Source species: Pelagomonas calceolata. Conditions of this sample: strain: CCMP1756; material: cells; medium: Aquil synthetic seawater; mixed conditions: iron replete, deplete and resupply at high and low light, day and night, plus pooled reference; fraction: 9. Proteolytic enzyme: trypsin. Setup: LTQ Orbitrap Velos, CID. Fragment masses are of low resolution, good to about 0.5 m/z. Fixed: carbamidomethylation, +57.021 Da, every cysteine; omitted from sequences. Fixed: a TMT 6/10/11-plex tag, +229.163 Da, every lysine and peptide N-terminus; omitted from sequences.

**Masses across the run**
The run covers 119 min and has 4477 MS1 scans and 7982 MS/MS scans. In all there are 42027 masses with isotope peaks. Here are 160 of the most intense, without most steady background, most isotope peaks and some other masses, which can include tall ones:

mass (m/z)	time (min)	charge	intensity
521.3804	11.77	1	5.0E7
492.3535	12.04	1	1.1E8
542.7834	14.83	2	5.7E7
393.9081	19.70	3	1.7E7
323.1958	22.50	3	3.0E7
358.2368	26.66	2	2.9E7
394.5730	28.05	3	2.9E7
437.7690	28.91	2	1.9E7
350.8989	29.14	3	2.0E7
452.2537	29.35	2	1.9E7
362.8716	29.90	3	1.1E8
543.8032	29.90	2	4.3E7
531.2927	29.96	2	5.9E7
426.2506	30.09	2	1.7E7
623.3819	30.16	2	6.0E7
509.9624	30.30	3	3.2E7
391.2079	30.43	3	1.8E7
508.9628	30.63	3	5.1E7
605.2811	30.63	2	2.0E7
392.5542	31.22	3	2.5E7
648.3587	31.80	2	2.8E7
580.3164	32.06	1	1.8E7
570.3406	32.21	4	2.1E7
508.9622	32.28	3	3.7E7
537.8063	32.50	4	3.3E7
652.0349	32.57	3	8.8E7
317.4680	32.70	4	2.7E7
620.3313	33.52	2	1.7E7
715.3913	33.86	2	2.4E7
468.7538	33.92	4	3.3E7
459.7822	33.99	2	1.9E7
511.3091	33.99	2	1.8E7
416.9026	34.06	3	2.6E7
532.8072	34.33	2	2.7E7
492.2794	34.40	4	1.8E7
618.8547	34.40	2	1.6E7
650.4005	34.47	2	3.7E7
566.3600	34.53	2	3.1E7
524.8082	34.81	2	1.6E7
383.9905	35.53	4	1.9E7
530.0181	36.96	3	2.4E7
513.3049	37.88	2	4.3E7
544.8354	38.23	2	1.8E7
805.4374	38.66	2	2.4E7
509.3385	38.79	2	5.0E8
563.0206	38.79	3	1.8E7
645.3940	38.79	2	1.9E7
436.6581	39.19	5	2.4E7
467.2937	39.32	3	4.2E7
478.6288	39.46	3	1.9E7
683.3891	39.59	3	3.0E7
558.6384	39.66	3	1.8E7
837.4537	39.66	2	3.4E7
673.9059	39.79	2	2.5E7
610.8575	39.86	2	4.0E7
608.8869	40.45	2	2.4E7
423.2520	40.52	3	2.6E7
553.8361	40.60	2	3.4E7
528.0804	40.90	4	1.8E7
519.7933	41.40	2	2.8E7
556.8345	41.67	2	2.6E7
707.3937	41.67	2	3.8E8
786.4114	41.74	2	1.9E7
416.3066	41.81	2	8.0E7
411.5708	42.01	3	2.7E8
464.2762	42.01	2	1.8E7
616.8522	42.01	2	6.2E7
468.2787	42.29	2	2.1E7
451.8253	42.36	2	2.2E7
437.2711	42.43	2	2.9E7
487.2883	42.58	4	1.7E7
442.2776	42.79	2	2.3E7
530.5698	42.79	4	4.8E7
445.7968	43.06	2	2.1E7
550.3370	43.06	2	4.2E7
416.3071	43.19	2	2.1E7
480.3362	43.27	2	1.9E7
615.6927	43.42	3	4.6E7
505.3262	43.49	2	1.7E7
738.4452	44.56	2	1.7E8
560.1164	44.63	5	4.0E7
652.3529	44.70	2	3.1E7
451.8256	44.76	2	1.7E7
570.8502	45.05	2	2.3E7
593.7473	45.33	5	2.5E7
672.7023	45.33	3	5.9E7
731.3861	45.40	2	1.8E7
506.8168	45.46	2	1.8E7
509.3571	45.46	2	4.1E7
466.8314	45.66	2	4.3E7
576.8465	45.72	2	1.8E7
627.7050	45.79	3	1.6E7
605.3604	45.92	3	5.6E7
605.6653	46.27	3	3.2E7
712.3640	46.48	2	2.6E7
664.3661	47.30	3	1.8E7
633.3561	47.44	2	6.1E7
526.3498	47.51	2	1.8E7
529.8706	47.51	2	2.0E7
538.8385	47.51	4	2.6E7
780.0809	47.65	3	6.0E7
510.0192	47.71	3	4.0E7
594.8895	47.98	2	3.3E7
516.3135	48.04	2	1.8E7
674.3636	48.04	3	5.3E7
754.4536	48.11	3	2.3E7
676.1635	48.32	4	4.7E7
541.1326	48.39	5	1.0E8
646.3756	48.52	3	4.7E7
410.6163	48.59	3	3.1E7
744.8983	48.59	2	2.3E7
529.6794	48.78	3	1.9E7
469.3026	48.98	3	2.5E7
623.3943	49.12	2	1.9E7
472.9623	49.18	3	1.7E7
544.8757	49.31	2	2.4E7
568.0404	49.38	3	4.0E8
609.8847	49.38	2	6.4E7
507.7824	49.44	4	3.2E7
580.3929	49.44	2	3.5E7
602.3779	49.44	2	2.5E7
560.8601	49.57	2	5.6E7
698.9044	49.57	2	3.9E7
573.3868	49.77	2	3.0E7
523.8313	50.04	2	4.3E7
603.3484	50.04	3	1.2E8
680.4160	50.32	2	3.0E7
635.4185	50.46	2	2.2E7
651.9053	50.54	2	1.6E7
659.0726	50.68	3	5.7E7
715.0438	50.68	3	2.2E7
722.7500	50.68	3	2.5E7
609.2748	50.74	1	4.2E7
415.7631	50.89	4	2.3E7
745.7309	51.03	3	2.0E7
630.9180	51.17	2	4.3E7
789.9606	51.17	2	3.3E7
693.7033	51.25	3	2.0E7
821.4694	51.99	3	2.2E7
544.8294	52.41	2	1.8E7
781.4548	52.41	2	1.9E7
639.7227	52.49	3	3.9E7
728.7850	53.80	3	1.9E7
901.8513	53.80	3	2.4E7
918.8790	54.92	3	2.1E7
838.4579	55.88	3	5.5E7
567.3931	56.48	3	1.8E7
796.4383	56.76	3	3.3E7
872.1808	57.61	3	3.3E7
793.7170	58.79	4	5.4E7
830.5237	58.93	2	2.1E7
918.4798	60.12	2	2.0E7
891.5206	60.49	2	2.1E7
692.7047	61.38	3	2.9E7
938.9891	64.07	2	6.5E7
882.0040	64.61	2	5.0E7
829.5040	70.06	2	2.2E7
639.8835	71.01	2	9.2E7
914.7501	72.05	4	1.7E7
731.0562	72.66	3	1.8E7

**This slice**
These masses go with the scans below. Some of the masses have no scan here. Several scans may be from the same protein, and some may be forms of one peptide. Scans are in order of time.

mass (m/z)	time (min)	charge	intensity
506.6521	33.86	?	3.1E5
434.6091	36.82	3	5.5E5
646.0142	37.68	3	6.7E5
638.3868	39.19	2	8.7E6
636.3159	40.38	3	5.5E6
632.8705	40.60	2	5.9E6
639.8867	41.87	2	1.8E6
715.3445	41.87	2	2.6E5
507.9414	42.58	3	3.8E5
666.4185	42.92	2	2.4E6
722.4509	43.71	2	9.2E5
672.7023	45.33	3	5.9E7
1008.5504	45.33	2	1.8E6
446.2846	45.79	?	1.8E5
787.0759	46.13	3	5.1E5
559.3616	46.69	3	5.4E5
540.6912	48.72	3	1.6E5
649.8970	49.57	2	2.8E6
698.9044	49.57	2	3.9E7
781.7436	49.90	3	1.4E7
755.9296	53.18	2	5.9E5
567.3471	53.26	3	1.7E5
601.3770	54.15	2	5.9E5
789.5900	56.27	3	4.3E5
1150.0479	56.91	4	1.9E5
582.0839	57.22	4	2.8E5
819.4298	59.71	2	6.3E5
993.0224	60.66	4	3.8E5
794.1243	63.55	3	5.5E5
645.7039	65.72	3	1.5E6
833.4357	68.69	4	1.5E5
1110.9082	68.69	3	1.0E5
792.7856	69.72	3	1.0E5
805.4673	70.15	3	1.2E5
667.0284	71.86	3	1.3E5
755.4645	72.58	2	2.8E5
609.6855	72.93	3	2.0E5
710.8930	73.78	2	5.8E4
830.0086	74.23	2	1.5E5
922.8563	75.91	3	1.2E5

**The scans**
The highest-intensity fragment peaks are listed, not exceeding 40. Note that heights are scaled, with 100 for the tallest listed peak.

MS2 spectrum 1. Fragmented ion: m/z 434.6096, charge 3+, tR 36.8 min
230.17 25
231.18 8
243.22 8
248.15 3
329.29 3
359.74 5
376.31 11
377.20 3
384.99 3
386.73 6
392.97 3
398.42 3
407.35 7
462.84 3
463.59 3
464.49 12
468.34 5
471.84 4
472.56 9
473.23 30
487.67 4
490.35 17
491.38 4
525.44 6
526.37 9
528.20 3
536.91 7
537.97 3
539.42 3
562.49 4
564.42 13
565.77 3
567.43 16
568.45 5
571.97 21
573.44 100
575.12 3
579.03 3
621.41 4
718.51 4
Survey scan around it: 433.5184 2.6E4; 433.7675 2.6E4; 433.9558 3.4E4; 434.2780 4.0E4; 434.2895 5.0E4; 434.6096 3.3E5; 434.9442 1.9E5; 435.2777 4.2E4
Interpretation: VRVPMNK [95%]
Ions assigned: b2++ at 243.22; b1 at 329.29; y4++ at 359.74; y1 at 376.31; y1 13C at 377.20; b2-NH3 at 468.34; y2-NH3 at 473.23; y2 at 490.35; y2 13C at 491.38; b3-NH3 at 567.43; b3-NH3 13C at 568.45; y3 at 621.41; y4 at 718.51

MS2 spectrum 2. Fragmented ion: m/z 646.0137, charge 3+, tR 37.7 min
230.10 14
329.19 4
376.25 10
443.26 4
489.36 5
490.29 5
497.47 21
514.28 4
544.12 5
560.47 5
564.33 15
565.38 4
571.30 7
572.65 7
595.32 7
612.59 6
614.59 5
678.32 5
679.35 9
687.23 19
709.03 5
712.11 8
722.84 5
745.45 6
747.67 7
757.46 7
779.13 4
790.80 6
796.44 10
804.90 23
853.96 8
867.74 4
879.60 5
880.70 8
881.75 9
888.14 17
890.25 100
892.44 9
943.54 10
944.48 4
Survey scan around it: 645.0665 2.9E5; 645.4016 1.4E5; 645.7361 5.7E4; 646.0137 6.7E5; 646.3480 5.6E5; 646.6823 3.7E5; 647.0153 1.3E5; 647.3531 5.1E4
Interpretation: VNAGWGETGRDSTK [95%]
Ions assigned: b1 at 329.19; y1 at 376.25; b2 at 443.26; y7++ at 497.47; b3 at 514.28; y3 at 564.33; y3 13C at 565.38; b4 at 571.30; y4 at 679.35; b11++ at 687.23; y11++ at 712.11; b5 at 757.46; b6-H2O at 796.44; y6 at 892.44; b7 at 943.54; b7 13C at 944.48

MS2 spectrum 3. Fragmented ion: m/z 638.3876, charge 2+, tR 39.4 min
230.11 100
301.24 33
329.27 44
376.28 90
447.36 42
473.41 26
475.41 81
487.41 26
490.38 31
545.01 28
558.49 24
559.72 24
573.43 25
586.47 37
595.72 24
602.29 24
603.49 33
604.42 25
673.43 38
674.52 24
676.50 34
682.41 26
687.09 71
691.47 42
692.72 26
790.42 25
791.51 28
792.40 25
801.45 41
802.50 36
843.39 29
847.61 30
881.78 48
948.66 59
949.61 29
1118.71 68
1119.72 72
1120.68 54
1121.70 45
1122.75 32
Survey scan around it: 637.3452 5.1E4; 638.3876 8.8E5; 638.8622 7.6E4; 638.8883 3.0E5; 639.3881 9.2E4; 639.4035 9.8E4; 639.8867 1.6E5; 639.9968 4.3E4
Interpretation: VEGSALGGK [99%]
Ions assigned: a1 at 301.24; b1 at 329.27; y1 at 376.28; y3-NH3 at 473.41; a3 at 487.41; y3 at 490.38; b4 at 602.29; y4 at 603.49; b5 at 673.43; y5 at 674.52; b7 at 843.39

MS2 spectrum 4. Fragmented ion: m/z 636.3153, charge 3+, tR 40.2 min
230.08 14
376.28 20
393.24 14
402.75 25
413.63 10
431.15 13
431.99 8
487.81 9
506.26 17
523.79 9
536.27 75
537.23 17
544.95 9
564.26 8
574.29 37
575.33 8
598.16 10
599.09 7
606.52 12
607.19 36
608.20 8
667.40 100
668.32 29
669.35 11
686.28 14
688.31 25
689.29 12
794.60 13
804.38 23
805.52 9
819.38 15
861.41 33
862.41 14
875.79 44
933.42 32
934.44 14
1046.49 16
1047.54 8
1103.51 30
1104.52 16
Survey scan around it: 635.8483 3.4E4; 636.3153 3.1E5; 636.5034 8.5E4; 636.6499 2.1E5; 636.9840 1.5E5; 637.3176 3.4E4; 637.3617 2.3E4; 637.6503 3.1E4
Interpretation: ASADGGMNIGHMCK [99%]
Ions assigned: y1 at 376.28; y4++ at 402.75; y5++ or a3 at 431.15; y6++ at 487.81; b9++ at 523.79; y2 at 536.27; y2 13C at 537.23; y7++ at 544.95; b4 at 574.29; b4 13C at 575.33; y3 or y10++ at 667.40; b12++ at 686.28; b6 at 688.31; b6 13C at 689.29; y4 at 804.38; y4 13C at 805.52; b7 at 819.38; y5 at 861.41; y5 13C at 862.41; b8 at 933.42; b8 13C at 934.44; b9 at 1046.49; b9 13C at 1047.54; b10 at 1103.51; b10 13C at 1104.52

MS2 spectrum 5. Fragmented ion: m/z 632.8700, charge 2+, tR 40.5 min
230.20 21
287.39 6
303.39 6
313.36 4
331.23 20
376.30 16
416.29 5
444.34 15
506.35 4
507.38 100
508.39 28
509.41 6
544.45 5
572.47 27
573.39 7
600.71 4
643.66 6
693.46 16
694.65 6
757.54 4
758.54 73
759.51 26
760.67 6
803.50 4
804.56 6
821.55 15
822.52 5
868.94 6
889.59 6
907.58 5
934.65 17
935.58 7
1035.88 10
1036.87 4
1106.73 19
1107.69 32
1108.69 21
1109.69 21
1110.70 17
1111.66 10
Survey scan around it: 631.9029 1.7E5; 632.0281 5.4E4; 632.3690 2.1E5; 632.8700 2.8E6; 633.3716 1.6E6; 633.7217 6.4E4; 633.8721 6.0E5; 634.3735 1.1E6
Interpretation: TLQADMK [99%]
Ions assigned: a1 at 303.39; b1 at 331.23; y1 at 376.30; a2 at 416.29; b2 at 444.34; y2 at 507.38; y2 13C at 508.39; a3 at 544.45; b3 at 572.47; b3 13C at 573.39; b4 at 643.66; y4 at 693.46; y4 13C at 694.65; b5 at 758.54; b5 13C at 759.51; y5-H2O at 803.50; y5-NH3 at 804.56; y5 at 821.55; y5 13C at 822.52; b6 at 889.59; y6 at 934.65; y6 13C at 935.58

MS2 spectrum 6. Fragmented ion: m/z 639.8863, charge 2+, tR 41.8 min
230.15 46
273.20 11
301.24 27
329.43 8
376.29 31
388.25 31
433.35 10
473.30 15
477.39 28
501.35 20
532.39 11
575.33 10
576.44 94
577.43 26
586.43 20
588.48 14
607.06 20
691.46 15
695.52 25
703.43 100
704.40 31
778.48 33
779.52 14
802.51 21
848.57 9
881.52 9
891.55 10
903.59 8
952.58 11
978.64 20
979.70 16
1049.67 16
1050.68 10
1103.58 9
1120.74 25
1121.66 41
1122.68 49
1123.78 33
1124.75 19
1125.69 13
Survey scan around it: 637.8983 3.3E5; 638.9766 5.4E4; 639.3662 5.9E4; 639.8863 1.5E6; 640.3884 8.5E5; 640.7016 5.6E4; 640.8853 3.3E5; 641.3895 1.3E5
Interpretation: ASLSDVTK [99%]
Ions assigned: a1 at 273.20; b1 at 301.24; y1 at 376.29; b2 at 388.25; a3 at 473.30; y2 at 477.39; b3 at 501.35; y3 at 576.44; y3 13C at 577.43; b4 at 588.48; y4 at 691.46; b5 at 703.43; b5 13C at 704.40; y5 at 778.48; y5 13C at 779.52; b6 at 802.51; y6 at 891.55; b7 at 903.59; y7 at 978.64

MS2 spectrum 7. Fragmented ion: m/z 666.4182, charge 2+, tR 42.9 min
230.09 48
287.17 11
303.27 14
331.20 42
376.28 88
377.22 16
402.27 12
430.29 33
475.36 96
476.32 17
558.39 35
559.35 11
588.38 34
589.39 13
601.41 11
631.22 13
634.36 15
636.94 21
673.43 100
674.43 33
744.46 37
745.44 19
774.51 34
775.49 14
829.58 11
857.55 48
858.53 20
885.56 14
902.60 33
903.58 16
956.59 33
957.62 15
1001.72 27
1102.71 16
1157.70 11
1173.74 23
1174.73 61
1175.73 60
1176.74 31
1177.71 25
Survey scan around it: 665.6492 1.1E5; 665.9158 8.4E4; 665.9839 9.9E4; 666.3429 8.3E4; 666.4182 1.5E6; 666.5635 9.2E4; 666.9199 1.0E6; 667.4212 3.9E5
Interpretation: TVQDAIVK [99%]
Ions assigned: a1 at 303.27; b1 at 331.20; y1 at 376.28; y1 13C at 377.22; a2 at 402.27; b2 at 430.29; y2 at 475.36; y2 13C at 476.32; b3 at 558.39; b3 13C at 559.35; y3 at 588.38; y3 13C at 589.39; b4 at 673.43; b4 13C at 674.43; b5 at 744.46; b5 13C at 745.44; y5 at 774.51; y5 13C at 775.49; b6 at 857.55; b6 13C at 858.53; y6-NH3 at 885.56; y6 at 902.60; y6 13C at 903.58; b7 at 956.59; b7 13C at 957.62; y7 at 1001.72

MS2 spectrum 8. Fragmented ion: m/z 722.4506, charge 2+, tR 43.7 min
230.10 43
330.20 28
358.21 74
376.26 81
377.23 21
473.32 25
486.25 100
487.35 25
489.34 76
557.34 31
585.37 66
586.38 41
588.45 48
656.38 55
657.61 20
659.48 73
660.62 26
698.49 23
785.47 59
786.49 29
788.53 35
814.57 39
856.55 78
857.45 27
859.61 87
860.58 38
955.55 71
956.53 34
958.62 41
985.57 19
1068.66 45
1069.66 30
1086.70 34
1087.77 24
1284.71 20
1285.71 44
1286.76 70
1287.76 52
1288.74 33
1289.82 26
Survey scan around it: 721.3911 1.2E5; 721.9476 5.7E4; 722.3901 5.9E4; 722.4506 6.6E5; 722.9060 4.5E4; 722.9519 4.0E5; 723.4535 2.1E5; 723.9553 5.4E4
Interpretation: QQVAEAVIK [99%]
Ions assigned: a1 at 330.20; b1 at 358.21; y1 at 376.26; y1 13C at 377.23; b2 at 486.25; b2 13C at 487.35; y2 at 489.34; a3 at 557.34; b3 at 585.37; y3 at 588.45; b4 at 656.38; y4 at 659.48; y4 13C at 660.62; b5 at 785.47; b5 13C at 786.49; y5 at 788.53; b6 at 856.55; b6 13C at 857.45; y6 at 859.61; y6 13C at 860.58; b7 at 955.55; b7 13C at 956.53; y7 at 958.62; b8 at 1068.66; b8 13C at 1069.66; y8 at 1086.70; y8 13C at 1087.77

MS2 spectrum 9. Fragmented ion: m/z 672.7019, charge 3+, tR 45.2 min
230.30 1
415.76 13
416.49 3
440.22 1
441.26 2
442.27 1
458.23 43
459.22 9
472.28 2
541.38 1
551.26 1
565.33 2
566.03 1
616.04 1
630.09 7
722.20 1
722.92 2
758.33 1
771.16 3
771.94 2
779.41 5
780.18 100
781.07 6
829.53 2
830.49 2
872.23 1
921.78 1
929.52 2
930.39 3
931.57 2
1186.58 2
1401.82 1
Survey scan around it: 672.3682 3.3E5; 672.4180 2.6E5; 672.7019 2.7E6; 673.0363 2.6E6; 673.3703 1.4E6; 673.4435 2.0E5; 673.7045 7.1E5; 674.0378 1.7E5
Interpretation: AGKDLWEANDPSVR [99%]
Ions assigned: b4++ at 415.76; y4-NH3 at 441.26; y4 at 458.23; y4 13C at 459.22; b5++ at 472.28; b6++ at 565.33; b7++ at 630.09; y7 at 758.33; b10-H2O++ at 771.16; b10++ at 780.18; y10 at 1186.58

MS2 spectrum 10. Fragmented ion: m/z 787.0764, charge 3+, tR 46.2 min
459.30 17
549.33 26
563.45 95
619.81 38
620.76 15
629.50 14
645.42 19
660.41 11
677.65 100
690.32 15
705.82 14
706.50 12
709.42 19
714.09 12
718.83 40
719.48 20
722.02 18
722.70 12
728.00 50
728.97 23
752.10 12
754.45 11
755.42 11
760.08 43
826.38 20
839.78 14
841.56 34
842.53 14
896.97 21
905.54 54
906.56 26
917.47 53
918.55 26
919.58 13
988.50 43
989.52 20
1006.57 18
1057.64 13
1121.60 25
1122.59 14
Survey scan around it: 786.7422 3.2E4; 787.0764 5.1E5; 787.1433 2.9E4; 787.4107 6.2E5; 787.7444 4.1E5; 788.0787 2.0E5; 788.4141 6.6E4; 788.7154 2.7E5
Interpretation: TTNNAADAHLDTPVWM(+15.99)K [99%]
Ions assigned: b9++ at 563.45; b10++ at 619.81; b4 at 660.41; b11++ at 677.65; y3 at 709.42; b12-H2O++ at 718.83; y10++ at 722.02; b12++ at 728.00; b14++ at 826.38; y13-H2O++ at 841.56; y5 at 905.54; y5 13C at 906.56; b7 at 917.47; b7 13C at 918.55; b8 at 988.50; y6 at 1006.57; y7 at 1121.60; y7 13C at 1122.59

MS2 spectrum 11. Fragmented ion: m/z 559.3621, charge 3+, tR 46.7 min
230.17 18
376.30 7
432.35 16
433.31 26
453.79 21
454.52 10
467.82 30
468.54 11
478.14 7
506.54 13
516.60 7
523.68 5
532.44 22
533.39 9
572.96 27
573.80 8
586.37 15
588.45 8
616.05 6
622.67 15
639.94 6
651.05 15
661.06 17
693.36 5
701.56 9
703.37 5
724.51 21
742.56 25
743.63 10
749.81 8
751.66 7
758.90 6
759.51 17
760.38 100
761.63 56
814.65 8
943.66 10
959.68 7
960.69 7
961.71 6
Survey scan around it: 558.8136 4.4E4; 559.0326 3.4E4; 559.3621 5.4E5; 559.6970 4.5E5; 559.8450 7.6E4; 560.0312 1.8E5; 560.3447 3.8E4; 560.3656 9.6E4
Interpretation: FEKAPLVGK [99%]
Ions assigned: y1 at 376.30; b3++ at 432.35; y2 at 433.31; b4++ at 467.82; b2 at 506.54; b5++ at 516.60; y3 at 532.44; y3 13C at 533.39; b6++ at 572.96; y7++ at 586.37; b7++ at 622.67; y5 at 742.56; y5 13C at 743.63

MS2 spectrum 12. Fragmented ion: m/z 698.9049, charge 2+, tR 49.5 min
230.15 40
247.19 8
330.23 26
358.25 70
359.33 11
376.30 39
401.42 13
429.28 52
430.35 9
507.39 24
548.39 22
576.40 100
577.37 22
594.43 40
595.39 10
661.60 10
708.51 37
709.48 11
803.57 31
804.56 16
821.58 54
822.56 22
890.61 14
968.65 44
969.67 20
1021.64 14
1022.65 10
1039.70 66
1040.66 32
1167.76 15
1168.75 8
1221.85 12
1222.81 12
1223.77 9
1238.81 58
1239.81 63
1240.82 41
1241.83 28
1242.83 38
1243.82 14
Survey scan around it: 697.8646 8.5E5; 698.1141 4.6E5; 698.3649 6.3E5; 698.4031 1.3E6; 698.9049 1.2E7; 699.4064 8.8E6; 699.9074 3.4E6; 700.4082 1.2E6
Interpretation: QAFLNSMK [99%]
Ions assigned: a1 at 330.23; b1 at 358.25; y1 at 376.30; a2 at 401.42; b2 at 429.28; b2 13C at 430.35; y2 at 507.39; a3 at 548.39; b3 at 576.40; y3 at 594.43; y3 13C at 595.39; y4 at 708.51; y4 13C at 709.48; b5 at 803.57; y5 at 821.58; y5 13C at 822.56; b6 at 890.61; y6 at 968.65; y6 13C at 969.67; b7 at 1021.64; y7 at 1039.70; y7 13C at 1040.66

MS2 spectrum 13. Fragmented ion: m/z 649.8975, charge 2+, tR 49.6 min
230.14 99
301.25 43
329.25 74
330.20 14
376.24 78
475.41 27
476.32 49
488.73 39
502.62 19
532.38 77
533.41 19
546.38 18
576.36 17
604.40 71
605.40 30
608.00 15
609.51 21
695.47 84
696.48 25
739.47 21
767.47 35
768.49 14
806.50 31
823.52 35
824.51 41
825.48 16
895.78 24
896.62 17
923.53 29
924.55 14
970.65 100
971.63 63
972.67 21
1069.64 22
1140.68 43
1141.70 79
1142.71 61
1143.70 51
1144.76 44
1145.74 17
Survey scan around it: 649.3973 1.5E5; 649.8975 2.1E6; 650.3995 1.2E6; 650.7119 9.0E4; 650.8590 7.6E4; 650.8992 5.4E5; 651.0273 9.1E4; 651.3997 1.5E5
Interpretation: VFQYGVK [99%]
Ions assigned: a1 at 301.25; b1 at 329.25; y1 at 376.24; y2 at 475.41; b2 at 476.32; y3 at 532.38; y3 13C at 533.41; a3 at 576.36; b3 at 604.40; b3 13C at 605.40; y4 at 695.47; y4 13C at 696.48; a4 at 739.47; b4 at 767.47; b4 13C at 768.49; b5-H2O or y5-NH3 at 806.50; y5 at 823.52; b5 at 824.51; b5 13C at 825.48; b6 at 923.53; b6 13C at 924.55; y6 at 970.65; y6 13C at 971.63

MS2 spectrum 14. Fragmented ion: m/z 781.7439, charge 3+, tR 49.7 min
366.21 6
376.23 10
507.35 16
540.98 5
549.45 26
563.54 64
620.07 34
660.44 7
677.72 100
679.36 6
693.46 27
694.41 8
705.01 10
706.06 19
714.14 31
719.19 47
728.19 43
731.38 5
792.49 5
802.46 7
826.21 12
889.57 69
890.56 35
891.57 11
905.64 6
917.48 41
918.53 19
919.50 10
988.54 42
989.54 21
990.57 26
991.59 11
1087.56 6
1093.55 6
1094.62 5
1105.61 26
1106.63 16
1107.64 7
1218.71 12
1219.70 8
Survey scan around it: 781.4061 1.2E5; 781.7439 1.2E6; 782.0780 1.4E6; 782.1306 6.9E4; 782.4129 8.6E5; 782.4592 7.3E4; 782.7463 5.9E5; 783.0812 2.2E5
Against scan 10, this peptide measures about 16.00 Da lighter. Recurring here: scan 10's b4, b7, b8, b9++, b10++, b11++, b12++ and b14++. Shifted by that mass, divided by the ion's charge: scan 10's y3 to 693.46, y5 to 889.57, y6 to 990.57, y7 to 1105.61, y10++ to 714.14.
Interpretation: TTNNAADAHLDTPVWMK [99%]
Ions assigned: b5++ at 366.21; y1 at 376.23; y2 at 507.35; b9++ at 563.54; b10++ at 620.07; b4 at 660.44; b11++ at 677.72; y3 at 693.46; y3 13C at 694.41; y10-H2O++ at 705.01; y10++ at 714.14; b12++ at 728.19; b5 at 731.38; y4 at 792.49; b6 at 802.46; b14++ at 826.21; y5 at 889.57; y5 13C at 890.56; b7 at 917.48; b7 13C at 918.53; b8 at 988.54; b8 13C at 989.54; y6 at 990.57; y6 13C at 991.59; y7-H2O at 1087.56; y7 at 1105.61; y7 13C at 1106.63; y8 at 1218.71; y8 13C at 1219.70

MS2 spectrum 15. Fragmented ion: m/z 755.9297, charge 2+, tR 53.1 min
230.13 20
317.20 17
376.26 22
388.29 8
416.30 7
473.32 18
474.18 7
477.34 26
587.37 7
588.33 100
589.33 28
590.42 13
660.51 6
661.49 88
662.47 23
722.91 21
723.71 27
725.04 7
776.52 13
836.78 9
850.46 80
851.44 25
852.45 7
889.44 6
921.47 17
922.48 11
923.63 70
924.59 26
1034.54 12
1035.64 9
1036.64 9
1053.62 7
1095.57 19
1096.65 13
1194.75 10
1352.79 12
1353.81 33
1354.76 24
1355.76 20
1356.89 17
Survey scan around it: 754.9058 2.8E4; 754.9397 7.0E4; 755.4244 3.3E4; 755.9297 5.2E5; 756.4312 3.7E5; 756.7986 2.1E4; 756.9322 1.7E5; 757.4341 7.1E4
Interpretation: SVGDFDALTK [99%]
Ions assigned: b1 at 317.20; y1 at 376.26; a2 at 388.29; b2 at 416.30; b3 at 473.32; b3 13C at 474.18; y2 at 477.34; b4 at 588.33; b4 13C at 589.33; y3 at 590.42; y4 at 661.49; y4 13C at 662.47; y5 at 776.52; b6 at 850.46; b6 13C at 851.44; b7 at 921.47; b7 13C at 922.48; y6 at 923.63; y6 13C at 924.59; b8 at 1034.54; b8 13C at 1035.64; y8 at 1095.57; y8 13C at 1096.65; y9 at 1194.75

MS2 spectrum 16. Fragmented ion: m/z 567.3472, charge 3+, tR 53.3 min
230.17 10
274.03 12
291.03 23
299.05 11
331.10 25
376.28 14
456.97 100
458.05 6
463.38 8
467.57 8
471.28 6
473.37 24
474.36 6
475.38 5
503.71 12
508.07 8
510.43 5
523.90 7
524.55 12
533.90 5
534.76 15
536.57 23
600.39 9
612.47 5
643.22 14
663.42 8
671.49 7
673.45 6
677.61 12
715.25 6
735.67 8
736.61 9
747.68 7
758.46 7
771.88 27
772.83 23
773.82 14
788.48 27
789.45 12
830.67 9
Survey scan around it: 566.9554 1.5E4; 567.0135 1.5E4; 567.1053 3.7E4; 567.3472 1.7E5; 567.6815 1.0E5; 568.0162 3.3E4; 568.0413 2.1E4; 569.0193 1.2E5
Interpretation: WSAVDGIIRPK [99%]
Ions assigned: y1 at 376.28; y6++ at 456.97; y2 at 473.37; y2 13C at 474.36; b8++ at 536.57; y3-NH3 at 612.47; y10++ at 643.22; b4 at 673.45; b5 at 788.48; b5 13C at 789.45

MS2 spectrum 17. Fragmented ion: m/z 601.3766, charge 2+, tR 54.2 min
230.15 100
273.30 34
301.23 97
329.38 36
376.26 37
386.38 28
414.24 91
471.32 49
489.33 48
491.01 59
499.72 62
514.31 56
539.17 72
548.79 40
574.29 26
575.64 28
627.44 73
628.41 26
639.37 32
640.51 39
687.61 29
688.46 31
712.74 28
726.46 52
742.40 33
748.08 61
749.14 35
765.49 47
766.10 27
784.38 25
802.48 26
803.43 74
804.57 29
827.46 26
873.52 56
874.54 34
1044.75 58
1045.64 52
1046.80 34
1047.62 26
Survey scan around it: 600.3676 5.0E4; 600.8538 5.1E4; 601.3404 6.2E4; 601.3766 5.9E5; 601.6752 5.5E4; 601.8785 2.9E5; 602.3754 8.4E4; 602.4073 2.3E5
Interpretation: VANLVTSLR [99%]
Ions assigned: a1 at 301.23; b1 at 329.38; b3 at 514.31; b4 at 627.44; b4 13C at 628.41; y6 at 688.46; b5 at 726.46; y7-H2O at 784.38; y7 at 802.48; b6 at 827.46; y8 at 873.52; y8 13C at 874.54

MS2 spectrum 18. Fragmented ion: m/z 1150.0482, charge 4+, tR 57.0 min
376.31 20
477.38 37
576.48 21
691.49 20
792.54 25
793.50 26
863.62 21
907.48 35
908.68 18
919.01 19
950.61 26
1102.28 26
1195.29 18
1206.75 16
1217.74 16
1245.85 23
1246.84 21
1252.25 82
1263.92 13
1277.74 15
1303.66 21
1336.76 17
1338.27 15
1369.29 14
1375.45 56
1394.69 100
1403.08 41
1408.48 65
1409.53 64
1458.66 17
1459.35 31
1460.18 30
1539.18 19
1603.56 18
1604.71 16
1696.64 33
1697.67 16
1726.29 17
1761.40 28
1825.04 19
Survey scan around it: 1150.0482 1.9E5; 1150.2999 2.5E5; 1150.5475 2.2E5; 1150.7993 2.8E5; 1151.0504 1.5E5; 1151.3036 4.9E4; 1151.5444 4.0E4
Interpretation: VDYGENPCIDSTGQAPLRADLGDIECEDAGAQSATDVTK [90%]
Ions assigned: y1 at 376.31; y2 at 477.38; y3 at 576.48; y4 at 691.49; y5 at 792.54; b5 at 793.50; y6 at 863.62; b6 at 907.48; b15++ at 919.01; y7 at 950.61; b18++ at 1102.28; b20++ at 1195.29; y10 at 1206.75; y11 at 1277.74; b25++ at 1458.66; b26++ at 1539.18; y29++ or b27++ at 1603.56; b29++ at 1696.64

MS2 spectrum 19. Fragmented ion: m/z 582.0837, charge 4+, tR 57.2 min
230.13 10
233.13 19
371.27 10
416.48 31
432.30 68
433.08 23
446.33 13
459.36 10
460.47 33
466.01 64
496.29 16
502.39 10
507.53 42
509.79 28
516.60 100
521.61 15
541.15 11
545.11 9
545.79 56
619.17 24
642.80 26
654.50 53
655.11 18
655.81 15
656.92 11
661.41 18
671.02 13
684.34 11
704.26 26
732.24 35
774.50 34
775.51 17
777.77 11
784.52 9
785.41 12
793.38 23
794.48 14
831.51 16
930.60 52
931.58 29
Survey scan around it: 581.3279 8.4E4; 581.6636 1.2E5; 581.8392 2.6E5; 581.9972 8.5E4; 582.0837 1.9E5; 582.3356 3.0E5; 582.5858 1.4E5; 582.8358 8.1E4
Interpretation: RDASLFVFAPESPFRK [90%]
Ions assigned: y5++ at 432.30; b6++ at 460.47; b7++ at 509.79; b9++ at 619.17; y9++ at 654.50; y3-H2O at 661.41; y10++ at 704.26; b11++ at 732.24; y11++ at 777.77

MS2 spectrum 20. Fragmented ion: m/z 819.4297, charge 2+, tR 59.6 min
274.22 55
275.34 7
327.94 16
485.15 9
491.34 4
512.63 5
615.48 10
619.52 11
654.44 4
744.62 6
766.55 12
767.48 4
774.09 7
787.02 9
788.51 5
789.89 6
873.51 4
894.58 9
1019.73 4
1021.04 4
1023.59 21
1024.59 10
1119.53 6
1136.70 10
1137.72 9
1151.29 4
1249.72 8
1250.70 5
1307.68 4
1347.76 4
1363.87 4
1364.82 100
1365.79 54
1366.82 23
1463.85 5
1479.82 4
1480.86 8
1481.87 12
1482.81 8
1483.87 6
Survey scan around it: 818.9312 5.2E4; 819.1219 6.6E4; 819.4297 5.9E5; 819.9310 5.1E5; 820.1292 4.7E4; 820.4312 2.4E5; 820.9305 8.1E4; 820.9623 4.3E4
Interpretation: TCQFQELLDVR [99%]
Ions assigned: y2 at 274.22; b2 at 491.34; y5 at 615.48; b3 at 619.52; y10++ at 654.44; y6 at 744.62; b4 at 766.55; b4 13C at 767.48; b5 at 894.58; y8 at 1019.73; b6 at 1023.59; b6 13C at 1024.59; b7-NH3 at 1119.53; b7 at 1136.70; b7 13C at 1137.72; b8 at 1249.72; b8 13C at 1250.70; y10 at 1307.68; b9-NH3 at 1347.76; b9 at 1364.82; b9 13C at 1365.79; b10 at 1463.85

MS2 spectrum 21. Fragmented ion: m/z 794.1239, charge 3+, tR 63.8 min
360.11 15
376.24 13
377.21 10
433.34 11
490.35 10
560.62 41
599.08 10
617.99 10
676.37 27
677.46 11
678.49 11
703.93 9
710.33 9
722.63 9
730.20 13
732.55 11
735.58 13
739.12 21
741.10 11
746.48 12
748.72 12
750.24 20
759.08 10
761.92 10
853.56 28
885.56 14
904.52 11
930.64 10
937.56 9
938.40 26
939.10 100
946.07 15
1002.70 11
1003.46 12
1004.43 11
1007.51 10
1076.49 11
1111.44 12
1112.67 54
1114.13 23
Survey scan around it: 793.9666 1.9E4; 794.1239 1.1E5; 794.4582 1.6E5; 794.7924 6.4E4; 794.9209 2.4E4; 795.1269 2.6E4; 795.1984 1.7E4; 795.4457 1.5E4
Interpretation: FLADVELEDESLKGK [99%]
Ions assigned: y1 at 376.24; y2 at 433.34; b2 at 490.35; y6++ at 560.62; y7++ at 617.99; b4 at 676.37; b4 13C at 677.46; y9++ at 739.12; y4-H2O at 885.56; b6 at 904.52; y13++ at 946.07; y14++ at 1002.70; b14++ at 1003.46

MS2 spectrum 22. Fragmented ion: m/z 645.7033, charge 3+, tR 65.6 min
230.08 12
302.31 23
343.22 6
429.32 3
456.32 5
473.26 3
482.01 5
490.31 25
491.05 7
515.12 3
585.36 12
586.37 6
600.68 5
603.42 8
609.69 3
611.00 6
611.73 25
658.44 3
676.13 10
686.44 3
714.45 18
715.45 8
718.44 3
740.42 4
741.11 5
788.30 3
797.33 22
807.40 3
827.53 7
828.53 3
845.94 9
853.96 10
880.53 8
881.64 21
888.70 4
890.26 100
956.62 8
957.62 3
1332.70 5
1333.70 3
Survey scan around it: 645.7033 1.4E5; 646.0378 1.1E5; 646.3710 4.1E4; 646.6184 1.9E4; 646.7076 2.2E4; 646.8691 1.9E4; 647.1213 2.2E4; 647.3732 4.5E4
Interpretation: LLEELENFDKAR [99%]
Ions assigned: y3++ at 302.31; b1 at 343.22; b2 at 456.32; y6++ at 490.31; b3 at 585.36; y3 at 603.42; y8++ at 611.73; y9++ at 676.13; a4 at 686.44; b4 at 714.45; b4 13C at 715.45; y4 at 718.44; y10++ at 740.42; y11++ at 797.33; b5 at 827.53; b5 13C at 828.53; b10++ at 845.94; b6 at 956.62; b6 13C at 957.62; b9 at 1332.70

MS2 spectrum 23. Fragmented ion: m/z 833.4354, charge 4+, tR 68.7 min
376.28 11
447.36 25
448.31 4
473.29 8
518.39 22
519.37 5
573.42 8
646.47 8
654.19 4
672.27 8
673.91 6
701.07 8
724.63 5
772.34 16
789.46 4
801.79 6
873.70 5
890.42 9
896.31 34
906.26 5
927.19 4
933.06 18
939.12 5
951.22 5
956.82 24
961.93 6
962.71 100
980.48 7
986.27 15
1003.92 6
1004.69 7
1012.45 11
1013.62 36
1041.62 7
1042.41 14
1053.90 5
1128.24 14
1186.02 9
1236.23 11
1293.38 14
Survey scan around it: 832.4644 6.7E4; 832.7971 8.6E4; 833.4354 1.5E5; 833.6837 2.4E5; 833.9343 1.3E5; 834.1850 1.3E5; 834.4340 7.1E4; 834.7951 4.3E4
Interpretation: AAEQLMMDQVTILHTIGGDDTNTQAAK [90%]
Ions assigned: y1 at 376.28; y2 at 447.36; y2 13C at 448.31; a3 at 473.29; y3 at 518.39; y3 13C at 519.37; y4 at 646.47; b10++ at 673.91; b6 at 873.70; b14++ at 906.26; b15++ at 956.82; y7 at 962.71; b17++ at 1041.62; y18++ at 1042.41

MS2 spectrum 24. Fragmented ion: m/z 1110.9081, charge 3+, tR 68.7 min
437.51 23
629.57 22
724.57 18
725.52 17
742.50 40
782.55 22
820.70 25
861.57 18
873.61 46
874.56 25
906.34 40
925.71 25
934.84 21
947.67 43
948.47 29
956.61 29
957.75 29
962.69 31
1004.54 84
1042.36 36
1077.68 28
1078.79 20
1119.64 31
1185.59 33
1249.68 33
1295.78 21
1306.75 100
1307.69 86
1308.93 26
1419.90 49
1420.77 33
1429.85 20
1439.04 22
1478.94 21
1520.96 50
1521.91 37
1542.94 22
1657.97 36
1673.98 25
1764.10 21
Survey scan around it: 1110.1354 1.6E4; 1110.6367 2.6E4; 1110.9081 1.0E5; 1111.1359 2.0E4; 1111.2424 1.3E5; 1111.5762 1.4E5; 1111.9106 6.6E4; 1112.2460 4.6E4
The same neutral mass as scan 23, in a different charge state and at about the same time. The peaks in common include that scan's b6, b14++, b15++ and y7.
Interpretation: AAEQLMMDQVTILHTIGGDDTNTQAAK [99%]
Ions assigned: b6++ at 437.51; b4 or y4-NH3 at 629.57; b5-H2O or b11++ at 724.57; b5 at 742.50; y14-H2O++ at 820.70; y6 at 861.57; b6 at 873.61; b6 13C at 874.56; b14++ at 906.34; b15-H2O++ at 947.67; b15++ at 956.61; y7 at 962.69; b7 at 1004.54; y8 at 1077.68; y8 13C at 1078.79; b8 at 1119.64; y10 at 1249.68; y11 at 1306.75; y11 13C at 1307.69; y12 at 1419.90; y12 13C at 1420.77; b11-H2O at 1429.85; y13 at 1520.96; y13 13C at 1521.91; b12-H2O at 1542.94; y14 at 1657.97; b13 at 1673.98

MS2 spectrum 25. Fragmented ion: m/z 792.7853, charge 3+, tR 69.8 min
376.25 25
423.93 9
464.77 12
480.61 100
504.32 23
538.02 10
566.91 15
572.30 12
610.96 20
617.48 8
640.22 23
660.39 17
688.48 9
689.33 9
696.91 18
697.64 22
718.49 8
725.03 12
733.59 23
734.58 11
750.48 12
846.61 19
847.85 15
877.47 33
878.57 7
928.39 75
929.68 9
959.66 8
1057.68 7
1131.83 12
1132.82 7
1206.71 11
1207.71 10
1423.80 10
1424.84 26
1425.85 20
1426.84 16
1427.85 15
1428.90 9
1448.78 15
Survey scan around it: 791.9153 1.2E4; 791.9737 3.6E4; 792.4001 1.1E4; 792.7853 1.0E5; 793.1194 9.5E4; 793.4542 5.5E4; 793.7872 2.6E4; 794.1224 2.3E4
Interpretation: VCMASVPFVVEPITLQK [99%]
Ions assigned: y1 at 376.25; y6++ at 464.77; y2 at 504.32; b9++ at 610.96; y3 at 617.48; b10++ at 660.39; y4 at 718.49; b11++ at 725.03; y11++ at 750.48; b6 at 877.47; b6 13C at 878.57; b15-H2O++ or y6 at 928.39; y7 at 1057.68; b11 at 1448.78

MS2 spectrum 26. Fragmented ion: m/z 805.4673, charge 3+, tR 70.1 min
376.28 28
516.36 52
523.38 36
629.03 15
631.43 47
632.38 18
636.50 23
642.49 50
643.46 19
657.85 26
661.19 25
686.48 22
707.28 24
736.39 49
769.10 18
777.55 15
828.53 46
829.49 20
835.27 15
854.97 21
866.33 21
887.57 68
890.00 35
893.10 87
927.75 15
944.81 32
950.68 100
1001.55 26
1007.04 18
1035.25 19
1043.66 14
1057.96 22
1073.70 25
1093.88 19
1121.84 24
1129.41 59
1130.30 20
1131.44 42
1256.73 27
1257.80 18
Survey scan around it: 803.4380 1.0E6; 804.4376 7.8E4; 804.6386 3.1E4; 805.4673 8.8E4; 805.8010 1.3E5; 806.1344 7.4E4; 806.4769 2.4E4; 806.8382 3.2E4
Interpretation: ALLDADVSKVVVDDLVER [99%]
Ions assigned: y4 at 516.36; y5 at 631.43; y5 13C at 632.38; b4 at 642.49; b4 13C at 643.46; b9++ at 686.48; b10++ at 736.39; b6 at 828.53; b6 13C at 829.49; b12++ at 835.27; b7 at 927.75; y15++ at 944.81; y16++ at 1001.55; b15++ at 1007.04; y9 at 1043.66; y17++ at 1057.96

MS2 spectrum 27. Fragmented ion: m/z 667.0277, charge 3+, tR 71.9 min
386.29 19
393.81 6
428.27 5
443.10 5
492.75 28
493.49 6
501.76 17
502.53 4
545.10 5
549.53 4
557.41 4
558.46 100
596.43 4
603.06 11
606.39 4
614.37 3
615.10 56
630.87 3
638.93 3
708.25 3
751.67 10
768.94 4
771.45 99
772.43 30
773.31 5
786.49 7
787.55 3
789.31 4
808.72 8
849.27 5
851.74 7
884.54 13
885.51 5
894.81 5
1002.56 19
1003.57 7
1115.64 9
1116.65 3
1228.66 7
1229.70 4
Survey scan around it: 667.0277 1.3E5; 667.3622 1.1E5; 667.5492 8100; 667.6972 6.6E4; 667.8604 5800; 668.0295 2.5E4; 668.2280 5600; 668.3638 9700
Interpretation: VAEWASELLPEELQR [90%]
Ions assigned: y6++ at 386.29; b7-H2O++ at 492.75; b7++ at 501.76; b8-H2O++ at 549.53; b8++ at 558.46; b9++ at 615.10; y6 at 771.45; y6 13C at 772.43; b5 at 786.49; b5 13C at 787.55; y7 at 884.54; y7 13C at 885.51; b7 at 1002.56; b7 13C at 1003.57; b8 at 1115.64; b8 13C at 1116.65; b9 at 1228.66; b9 13C at 1229.70

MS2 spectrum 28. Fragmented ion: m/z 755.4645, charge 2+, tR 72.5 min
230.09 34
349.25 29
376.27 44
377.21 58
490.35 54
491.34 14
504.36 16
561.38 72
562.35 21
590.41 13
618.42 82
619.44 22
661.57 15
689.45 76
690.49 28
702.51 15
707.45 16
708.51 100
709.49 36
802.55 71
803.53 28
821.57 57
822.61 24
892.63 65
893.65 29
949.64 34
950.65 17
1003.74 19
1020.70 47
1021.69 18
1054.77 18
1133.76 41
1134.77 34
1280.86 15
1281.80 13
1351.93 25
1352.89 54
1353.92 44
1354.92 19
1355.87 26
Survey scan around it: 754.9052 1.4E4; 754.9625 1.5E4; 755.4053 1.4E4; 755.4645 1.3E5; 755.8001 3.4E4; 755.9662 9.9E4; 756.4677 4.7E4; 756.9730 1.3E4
Interpretation: FLQALFGQK [99%]
Ions assigned: a1 at 349.25; y1 at 376.27; b1 at 377.21; b2 at 490.35; b2 13C at 491.34; y2 at 504.36; y3 at 561.38; y3 13C at 562.35; a3 at 590.41; b3 at 618.42; b3 13C at 619.44; b4 at 689.45; b4 13C at 690.49; y4 at 708.51; y4 13C at 709.49; b5 at 802.55; b5 13C at 803.53; y5 at 821.57; y5 13C at 822.61; y6 at 892.63; y6 13C at 893.65; b6 at 949.64; b6 13C at 950.65; y7 at 1020.70; y7 13C at 1021.69; y8 at 1133.76

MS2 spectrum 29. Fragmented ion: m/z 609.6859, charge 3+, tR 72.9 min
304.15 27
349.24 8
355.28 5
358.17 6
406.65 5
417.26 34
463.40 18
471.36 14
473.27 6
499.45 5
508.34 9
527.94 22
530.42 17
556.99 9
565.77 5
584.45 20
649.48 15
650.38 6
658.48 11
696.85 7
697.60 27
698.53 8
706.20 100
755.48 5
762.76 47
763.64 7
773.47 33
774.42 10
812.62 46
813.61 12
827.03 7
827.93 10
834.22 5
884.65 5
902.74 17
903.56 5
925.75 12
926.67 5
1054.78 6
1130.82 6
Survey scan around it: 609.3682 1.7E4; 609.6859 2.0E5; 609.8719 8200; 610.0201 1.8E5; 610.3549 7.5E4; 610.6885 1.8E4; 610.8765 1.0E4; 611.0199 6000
Interpretation: IQLLDLEDQLLER [99%]
Ions assigned: y2 at 304.15; y3 at 417.26; b6++ at 463.40; b2 at 471.36; y8-H2O++ at 499.45; y8++ at 508.34; b7++ at 527.94; y4 at 530.42; y9-H2O++ at 556.99; y9++ at 565.77; b3 at 584.45; b9++ at 649.48; y5 at 658.48; b4 at 697.60; b4 13C at 698.53; b10++ at 706.20; y6-H2O at 755.48; b11++ at 762.76; y6 at 773.47; y6 13C at 774.42; b5 at 812.62; b5 13C at 813.61; b12++ at 827.03; b6 at 925.75; b6 13C at 926.67; b7 at 1054.78; y9 at 1130.82

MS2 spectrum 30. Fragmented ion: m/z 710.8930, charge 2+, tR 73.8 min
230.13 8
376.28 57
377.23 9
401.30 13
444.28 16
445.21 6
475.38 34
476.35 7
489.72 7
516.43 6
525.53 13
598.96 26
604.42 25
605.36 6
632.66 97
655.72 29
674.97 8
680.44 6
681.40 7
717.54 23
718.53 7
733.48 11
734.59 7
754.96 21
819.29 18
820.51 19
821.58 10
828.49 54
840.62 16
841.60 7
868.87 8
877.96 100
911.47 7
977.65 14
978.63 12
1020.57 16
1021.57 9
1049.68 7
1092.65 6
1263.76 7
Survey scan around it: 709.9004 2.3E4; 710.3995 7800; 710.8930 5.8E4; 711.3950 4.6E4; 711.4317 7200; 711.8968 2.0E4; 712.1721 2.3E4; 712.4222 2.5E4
Interpretation: VDWFQDLLR [90%]
Ions assigned: y3 at 401.30; b2 at 444.28; b2 13C at 445.21; y7++ at 489.72; y4 at 516.43; y7 at 977.65; b6 at 1020.57; b6 13C at 1021.57; y8 at 1092.65

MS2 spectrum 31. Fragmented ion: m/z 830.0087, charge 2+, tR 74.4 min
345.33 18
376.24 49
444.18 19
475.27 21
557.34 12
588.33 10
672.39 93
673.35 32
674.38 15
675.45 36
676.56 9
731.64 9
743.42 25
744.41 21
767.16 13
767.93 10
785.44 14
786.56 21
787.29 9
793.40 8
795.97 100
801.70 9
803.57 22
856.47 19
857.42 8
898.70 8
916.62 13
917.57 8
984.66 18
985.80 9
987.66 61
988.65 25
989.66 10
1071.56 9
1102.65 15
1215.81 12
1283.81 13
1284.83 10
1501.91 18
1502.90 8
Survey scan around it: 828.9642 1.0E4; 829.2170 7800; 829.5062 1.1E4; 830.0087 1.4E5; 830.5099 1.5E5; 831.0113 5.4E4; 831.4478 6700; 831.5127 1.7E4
Interpretation: DVLDALQSLVK [99%]
Ions assigned: b1 at 345.33; y1 at 376.24; b2 at 444.18; y2 at 475.27; b3 at 557.34; y3 at 588.33; b4 at 672.39; b4 13C at 673.35; y4 at 675.45; y4 13C at 676.56; b5 at 743.42; y5-H2O at 785.44; y5-NH3 at 786.56; y5 at 803.57; b6 at 856.47; b6 13C at 857.42; y6-H2O at 898.70; y6 at 916.62; y6 13C at 917.57; b7 at 984.66; b7 13C at 985.80; y7 at 987.66; y7 13C at 988.65; b8 at 1071.56; y8 at 1102.65; y9 at 1215.81; b10 at 1283.81; b10 13C at 1284.83

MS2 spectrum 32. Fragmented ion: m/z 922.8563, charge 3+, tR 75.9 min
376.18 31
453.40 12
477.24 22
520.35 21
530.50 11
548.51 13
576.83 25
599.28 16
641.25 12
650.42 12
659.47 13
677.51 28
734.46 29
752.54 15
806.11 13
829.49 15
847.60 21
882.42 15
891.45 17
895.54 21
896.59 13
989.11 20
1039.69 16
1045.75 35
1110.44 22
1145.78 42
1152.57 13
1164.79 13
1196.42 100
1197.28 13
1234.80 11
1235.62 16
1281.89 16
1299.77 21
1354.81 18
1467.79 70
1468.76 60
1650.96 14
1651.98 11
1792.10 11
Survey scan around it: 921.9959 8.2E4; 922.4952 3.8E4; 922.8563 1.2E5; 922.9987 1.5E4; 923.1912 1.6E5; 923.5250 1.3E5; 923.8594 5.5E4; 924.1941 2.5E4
Interpretation: LANAPDDILSDIPLIEGLEATK [90%]
Ions assigned: y1 at 376.18; y2 at 477.24; b8++ at 520.35; y3-H2O at 530.50; y3 at 548.51; b9++ at 576.83; b4 at 599.28; y10++ at 650.42; y4-H2O at 659.47; y4 at 677.51; b12++ at 734.46; y6-H2O at 829.49; y6 at 847.60; b17++ at 989.11; b8 at 1039.69; b18++ at 1045.75; b19++ at 1110.44; b20++ at 1145.78; b9 at 1152.57; b21++ at 1196.42; y10-H2O at 1281.89; y10 at 1299.77; b11 at 1354.81; b12 at 1467.79; b12 13C at 1468.76

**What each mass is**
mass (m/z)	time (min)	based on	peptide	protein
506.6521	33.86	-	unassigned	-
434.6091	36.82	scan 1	VRVPMNK	EF-hand domain-containing protein (A0A8J2SFN3)
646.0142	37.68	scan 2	VNAGWGETGRDSTK	Ion transport domain-containing protein (A0A8J2S5I1)
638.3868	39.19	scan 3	VEGSALGGK	Nucleoid-associated protein (A0A7S4A7U3)
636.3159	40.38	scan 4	ASADGGMNIGHMCK	Uncharacterized protein (A0A7S3ZV04)
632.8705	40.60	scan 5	TLQADMK	Nucleoid-associated protein (A0A7S4A7U3)
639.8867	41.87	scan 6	ASLSDVTK	EF-hand domain-containing protein (A0A8J2SFN3)
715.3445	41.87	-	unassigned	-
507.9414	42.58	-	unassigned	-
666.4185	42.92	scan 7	TVQDAIVK	EF-hand domain-containing protein (A0A8J2SFN3)
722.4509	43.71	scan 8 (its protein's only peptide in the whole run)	QQVAEAVIK	Uncharacterized protein (A0A8J2SZI3) (rests on one peptide)
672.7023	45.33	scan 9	AGKDLWEANDPSVR	Uncharacterized protein (A0A7S3ZV04)
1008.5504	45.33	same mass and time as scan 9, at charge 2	AGKDLWEANDPSVR	Uncharacterized protein (A0A7S3ZV04)
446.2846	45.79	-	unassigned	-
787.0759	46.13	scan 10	TTNNAADAHLDTPVWM(+15.99)K	Uncharacterized protein (A0A7S3ZV04)
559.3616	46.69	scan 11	FEKAPLVGK	Ion transport domain-containing protein (A0A8J2S5I1)
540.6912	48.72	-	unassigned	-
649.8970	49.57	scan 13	VFQYGVK	GrpE protein homolog (A0A8J2S5X4)
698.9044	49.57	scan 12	QAFLNSMK	Uncharacterized protein (A0A7S3ZV04)
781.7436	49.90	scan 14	TTNNAADAHLDTPVWMK	Uncharacterized protein (A0A7S3ZV04)
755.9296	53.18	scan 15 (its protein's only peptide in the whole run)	SVGDFDALTK	Riboflavin synthase (A0A7S4A737) (rests on one peptide)
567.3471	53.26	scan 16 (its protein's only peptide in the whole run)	WSAVDGIIRPK	J domain-containing protein (A0A8J2SHW6) (rests on one peptide)
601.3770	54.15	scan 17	VANLVTSLR	EF-hand domain-containing protein (A0A8J2SFN3)
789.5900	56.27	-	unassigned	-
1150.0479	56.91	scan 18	VDYGENPCIDSTGQAPLRADLGDIECEDAGAQSATDVTK	Uncharacterized protein (A0A7S3ZV04)
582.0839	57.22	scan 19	RDASLFVFAPESPFRK	Ion transport domain-containing protein (A0A8J2S5I1)
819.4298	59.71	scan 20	TCQFQELLDVR	EF-hand domain-containing protein (A0A8J2SFN3)
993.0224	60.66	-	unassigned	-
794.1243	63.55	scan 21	FLADVELEDESLKGK	EF-hand domain-containing protein (A0A8J2SFN3)
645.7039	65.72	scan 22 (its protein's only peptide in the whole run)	LLEELENFDKAR	UBC core domain-containing protein (A0A7S3ZJ83) (rests on one peptide)
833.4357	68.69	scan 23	AAEQLMMDQVTILHTIGGDDTNTQAAK	Pyrophosphate--fructose 6-phosphate 1-phosphotransferase (A0A8J2T286)
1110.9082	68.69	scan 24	AAEQLMMDQVTILHTIGGDDTNTQAAK	Pyrophosphate--fructose 6-phosphate 1-phosphotransferase (A0A8J2T286)
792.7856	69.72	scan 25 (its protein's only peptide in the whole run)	VCMASVPFVVEPITLQK	Uncharacterized protein (A0A8J2WZV6) (rests on one peptide)
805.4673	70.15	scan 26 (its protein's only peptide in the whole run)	ALLDADVSKVVVDDLVER	signal-recognition-particle GTPase (A0A7S4A3S6) (rests on one peptide)
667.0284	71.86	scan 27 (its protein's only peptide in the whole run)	VAEWASELLPEELQR	PPM-type phosphatase domain-containing protein (A0A7S4EAR1) (rests on one peptide)
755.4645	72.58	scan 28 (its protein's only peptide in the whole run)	FLQALFGQK	Meckelin (A0A7S4A157) (rests on one peptide)
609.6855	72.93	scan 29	IQLLDLEDQLLER	EF-hand domain-containing protein (A0A8J2SFN3)
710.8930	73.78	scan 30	VDWFQDLLR	Pyrophosphate--fructose 6-phosphate 1-phosphotransferase (A0A8J2T286)
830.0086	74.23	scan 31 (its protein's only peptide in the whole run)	DVLDALQSLVK	ATP-dependent RNA helicase (A0A7S3ZZ76) (rests on one peptide)
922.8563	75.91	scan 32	LANAPDDILSDIPLIEGLEATK	EF-hand domain-containing protein (A0A8J2SFN3)

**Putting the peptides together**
- Scans 1, 6, 7, 17, 20, 21, 29 and 32: 8 peptides of EF-hand domain-containing protein (PECAL_1P13140, A0A8J2SFN3). These scans cover residues 531-537, 1454-1461, 1869-1876, 2083-2093, 2910-2924, 3527-3561 and 3640-3648 of its 5524 residues.
- Scans 2, 11 and 19: 3 peptides of Ion transport domain-containing protein (PECAL_1P16130, A0A8J2S5I1). These scans cover residues 452-460, 826-839 and 971-986 of its 1958 residues.
- Scans 3 and 5: 2 peptides of Nucleoid-associated protein (PCAL00307_LOCUS22008, A0A7S4A7U3). These scans cover residues 87-95 and 156-162 of its 162 residues.
- Scans 4, 9, 10, 12, 14 and 18: 5 peptides of Uncharacterized protein (PCAL00307_LOCUS10321, A0A7S3ZV04). These scans cover residues 136-199 and 261-288 of its 495 residues.
- Scans 23, 24 and 30: 2 peptides of Pyrophosphate--fructose 6-phosphate 1-phosphotransferase (PECAL_6P13410, A0A8J2T286). These scans cover residues 111-137 and 393-401 of its 406 residues.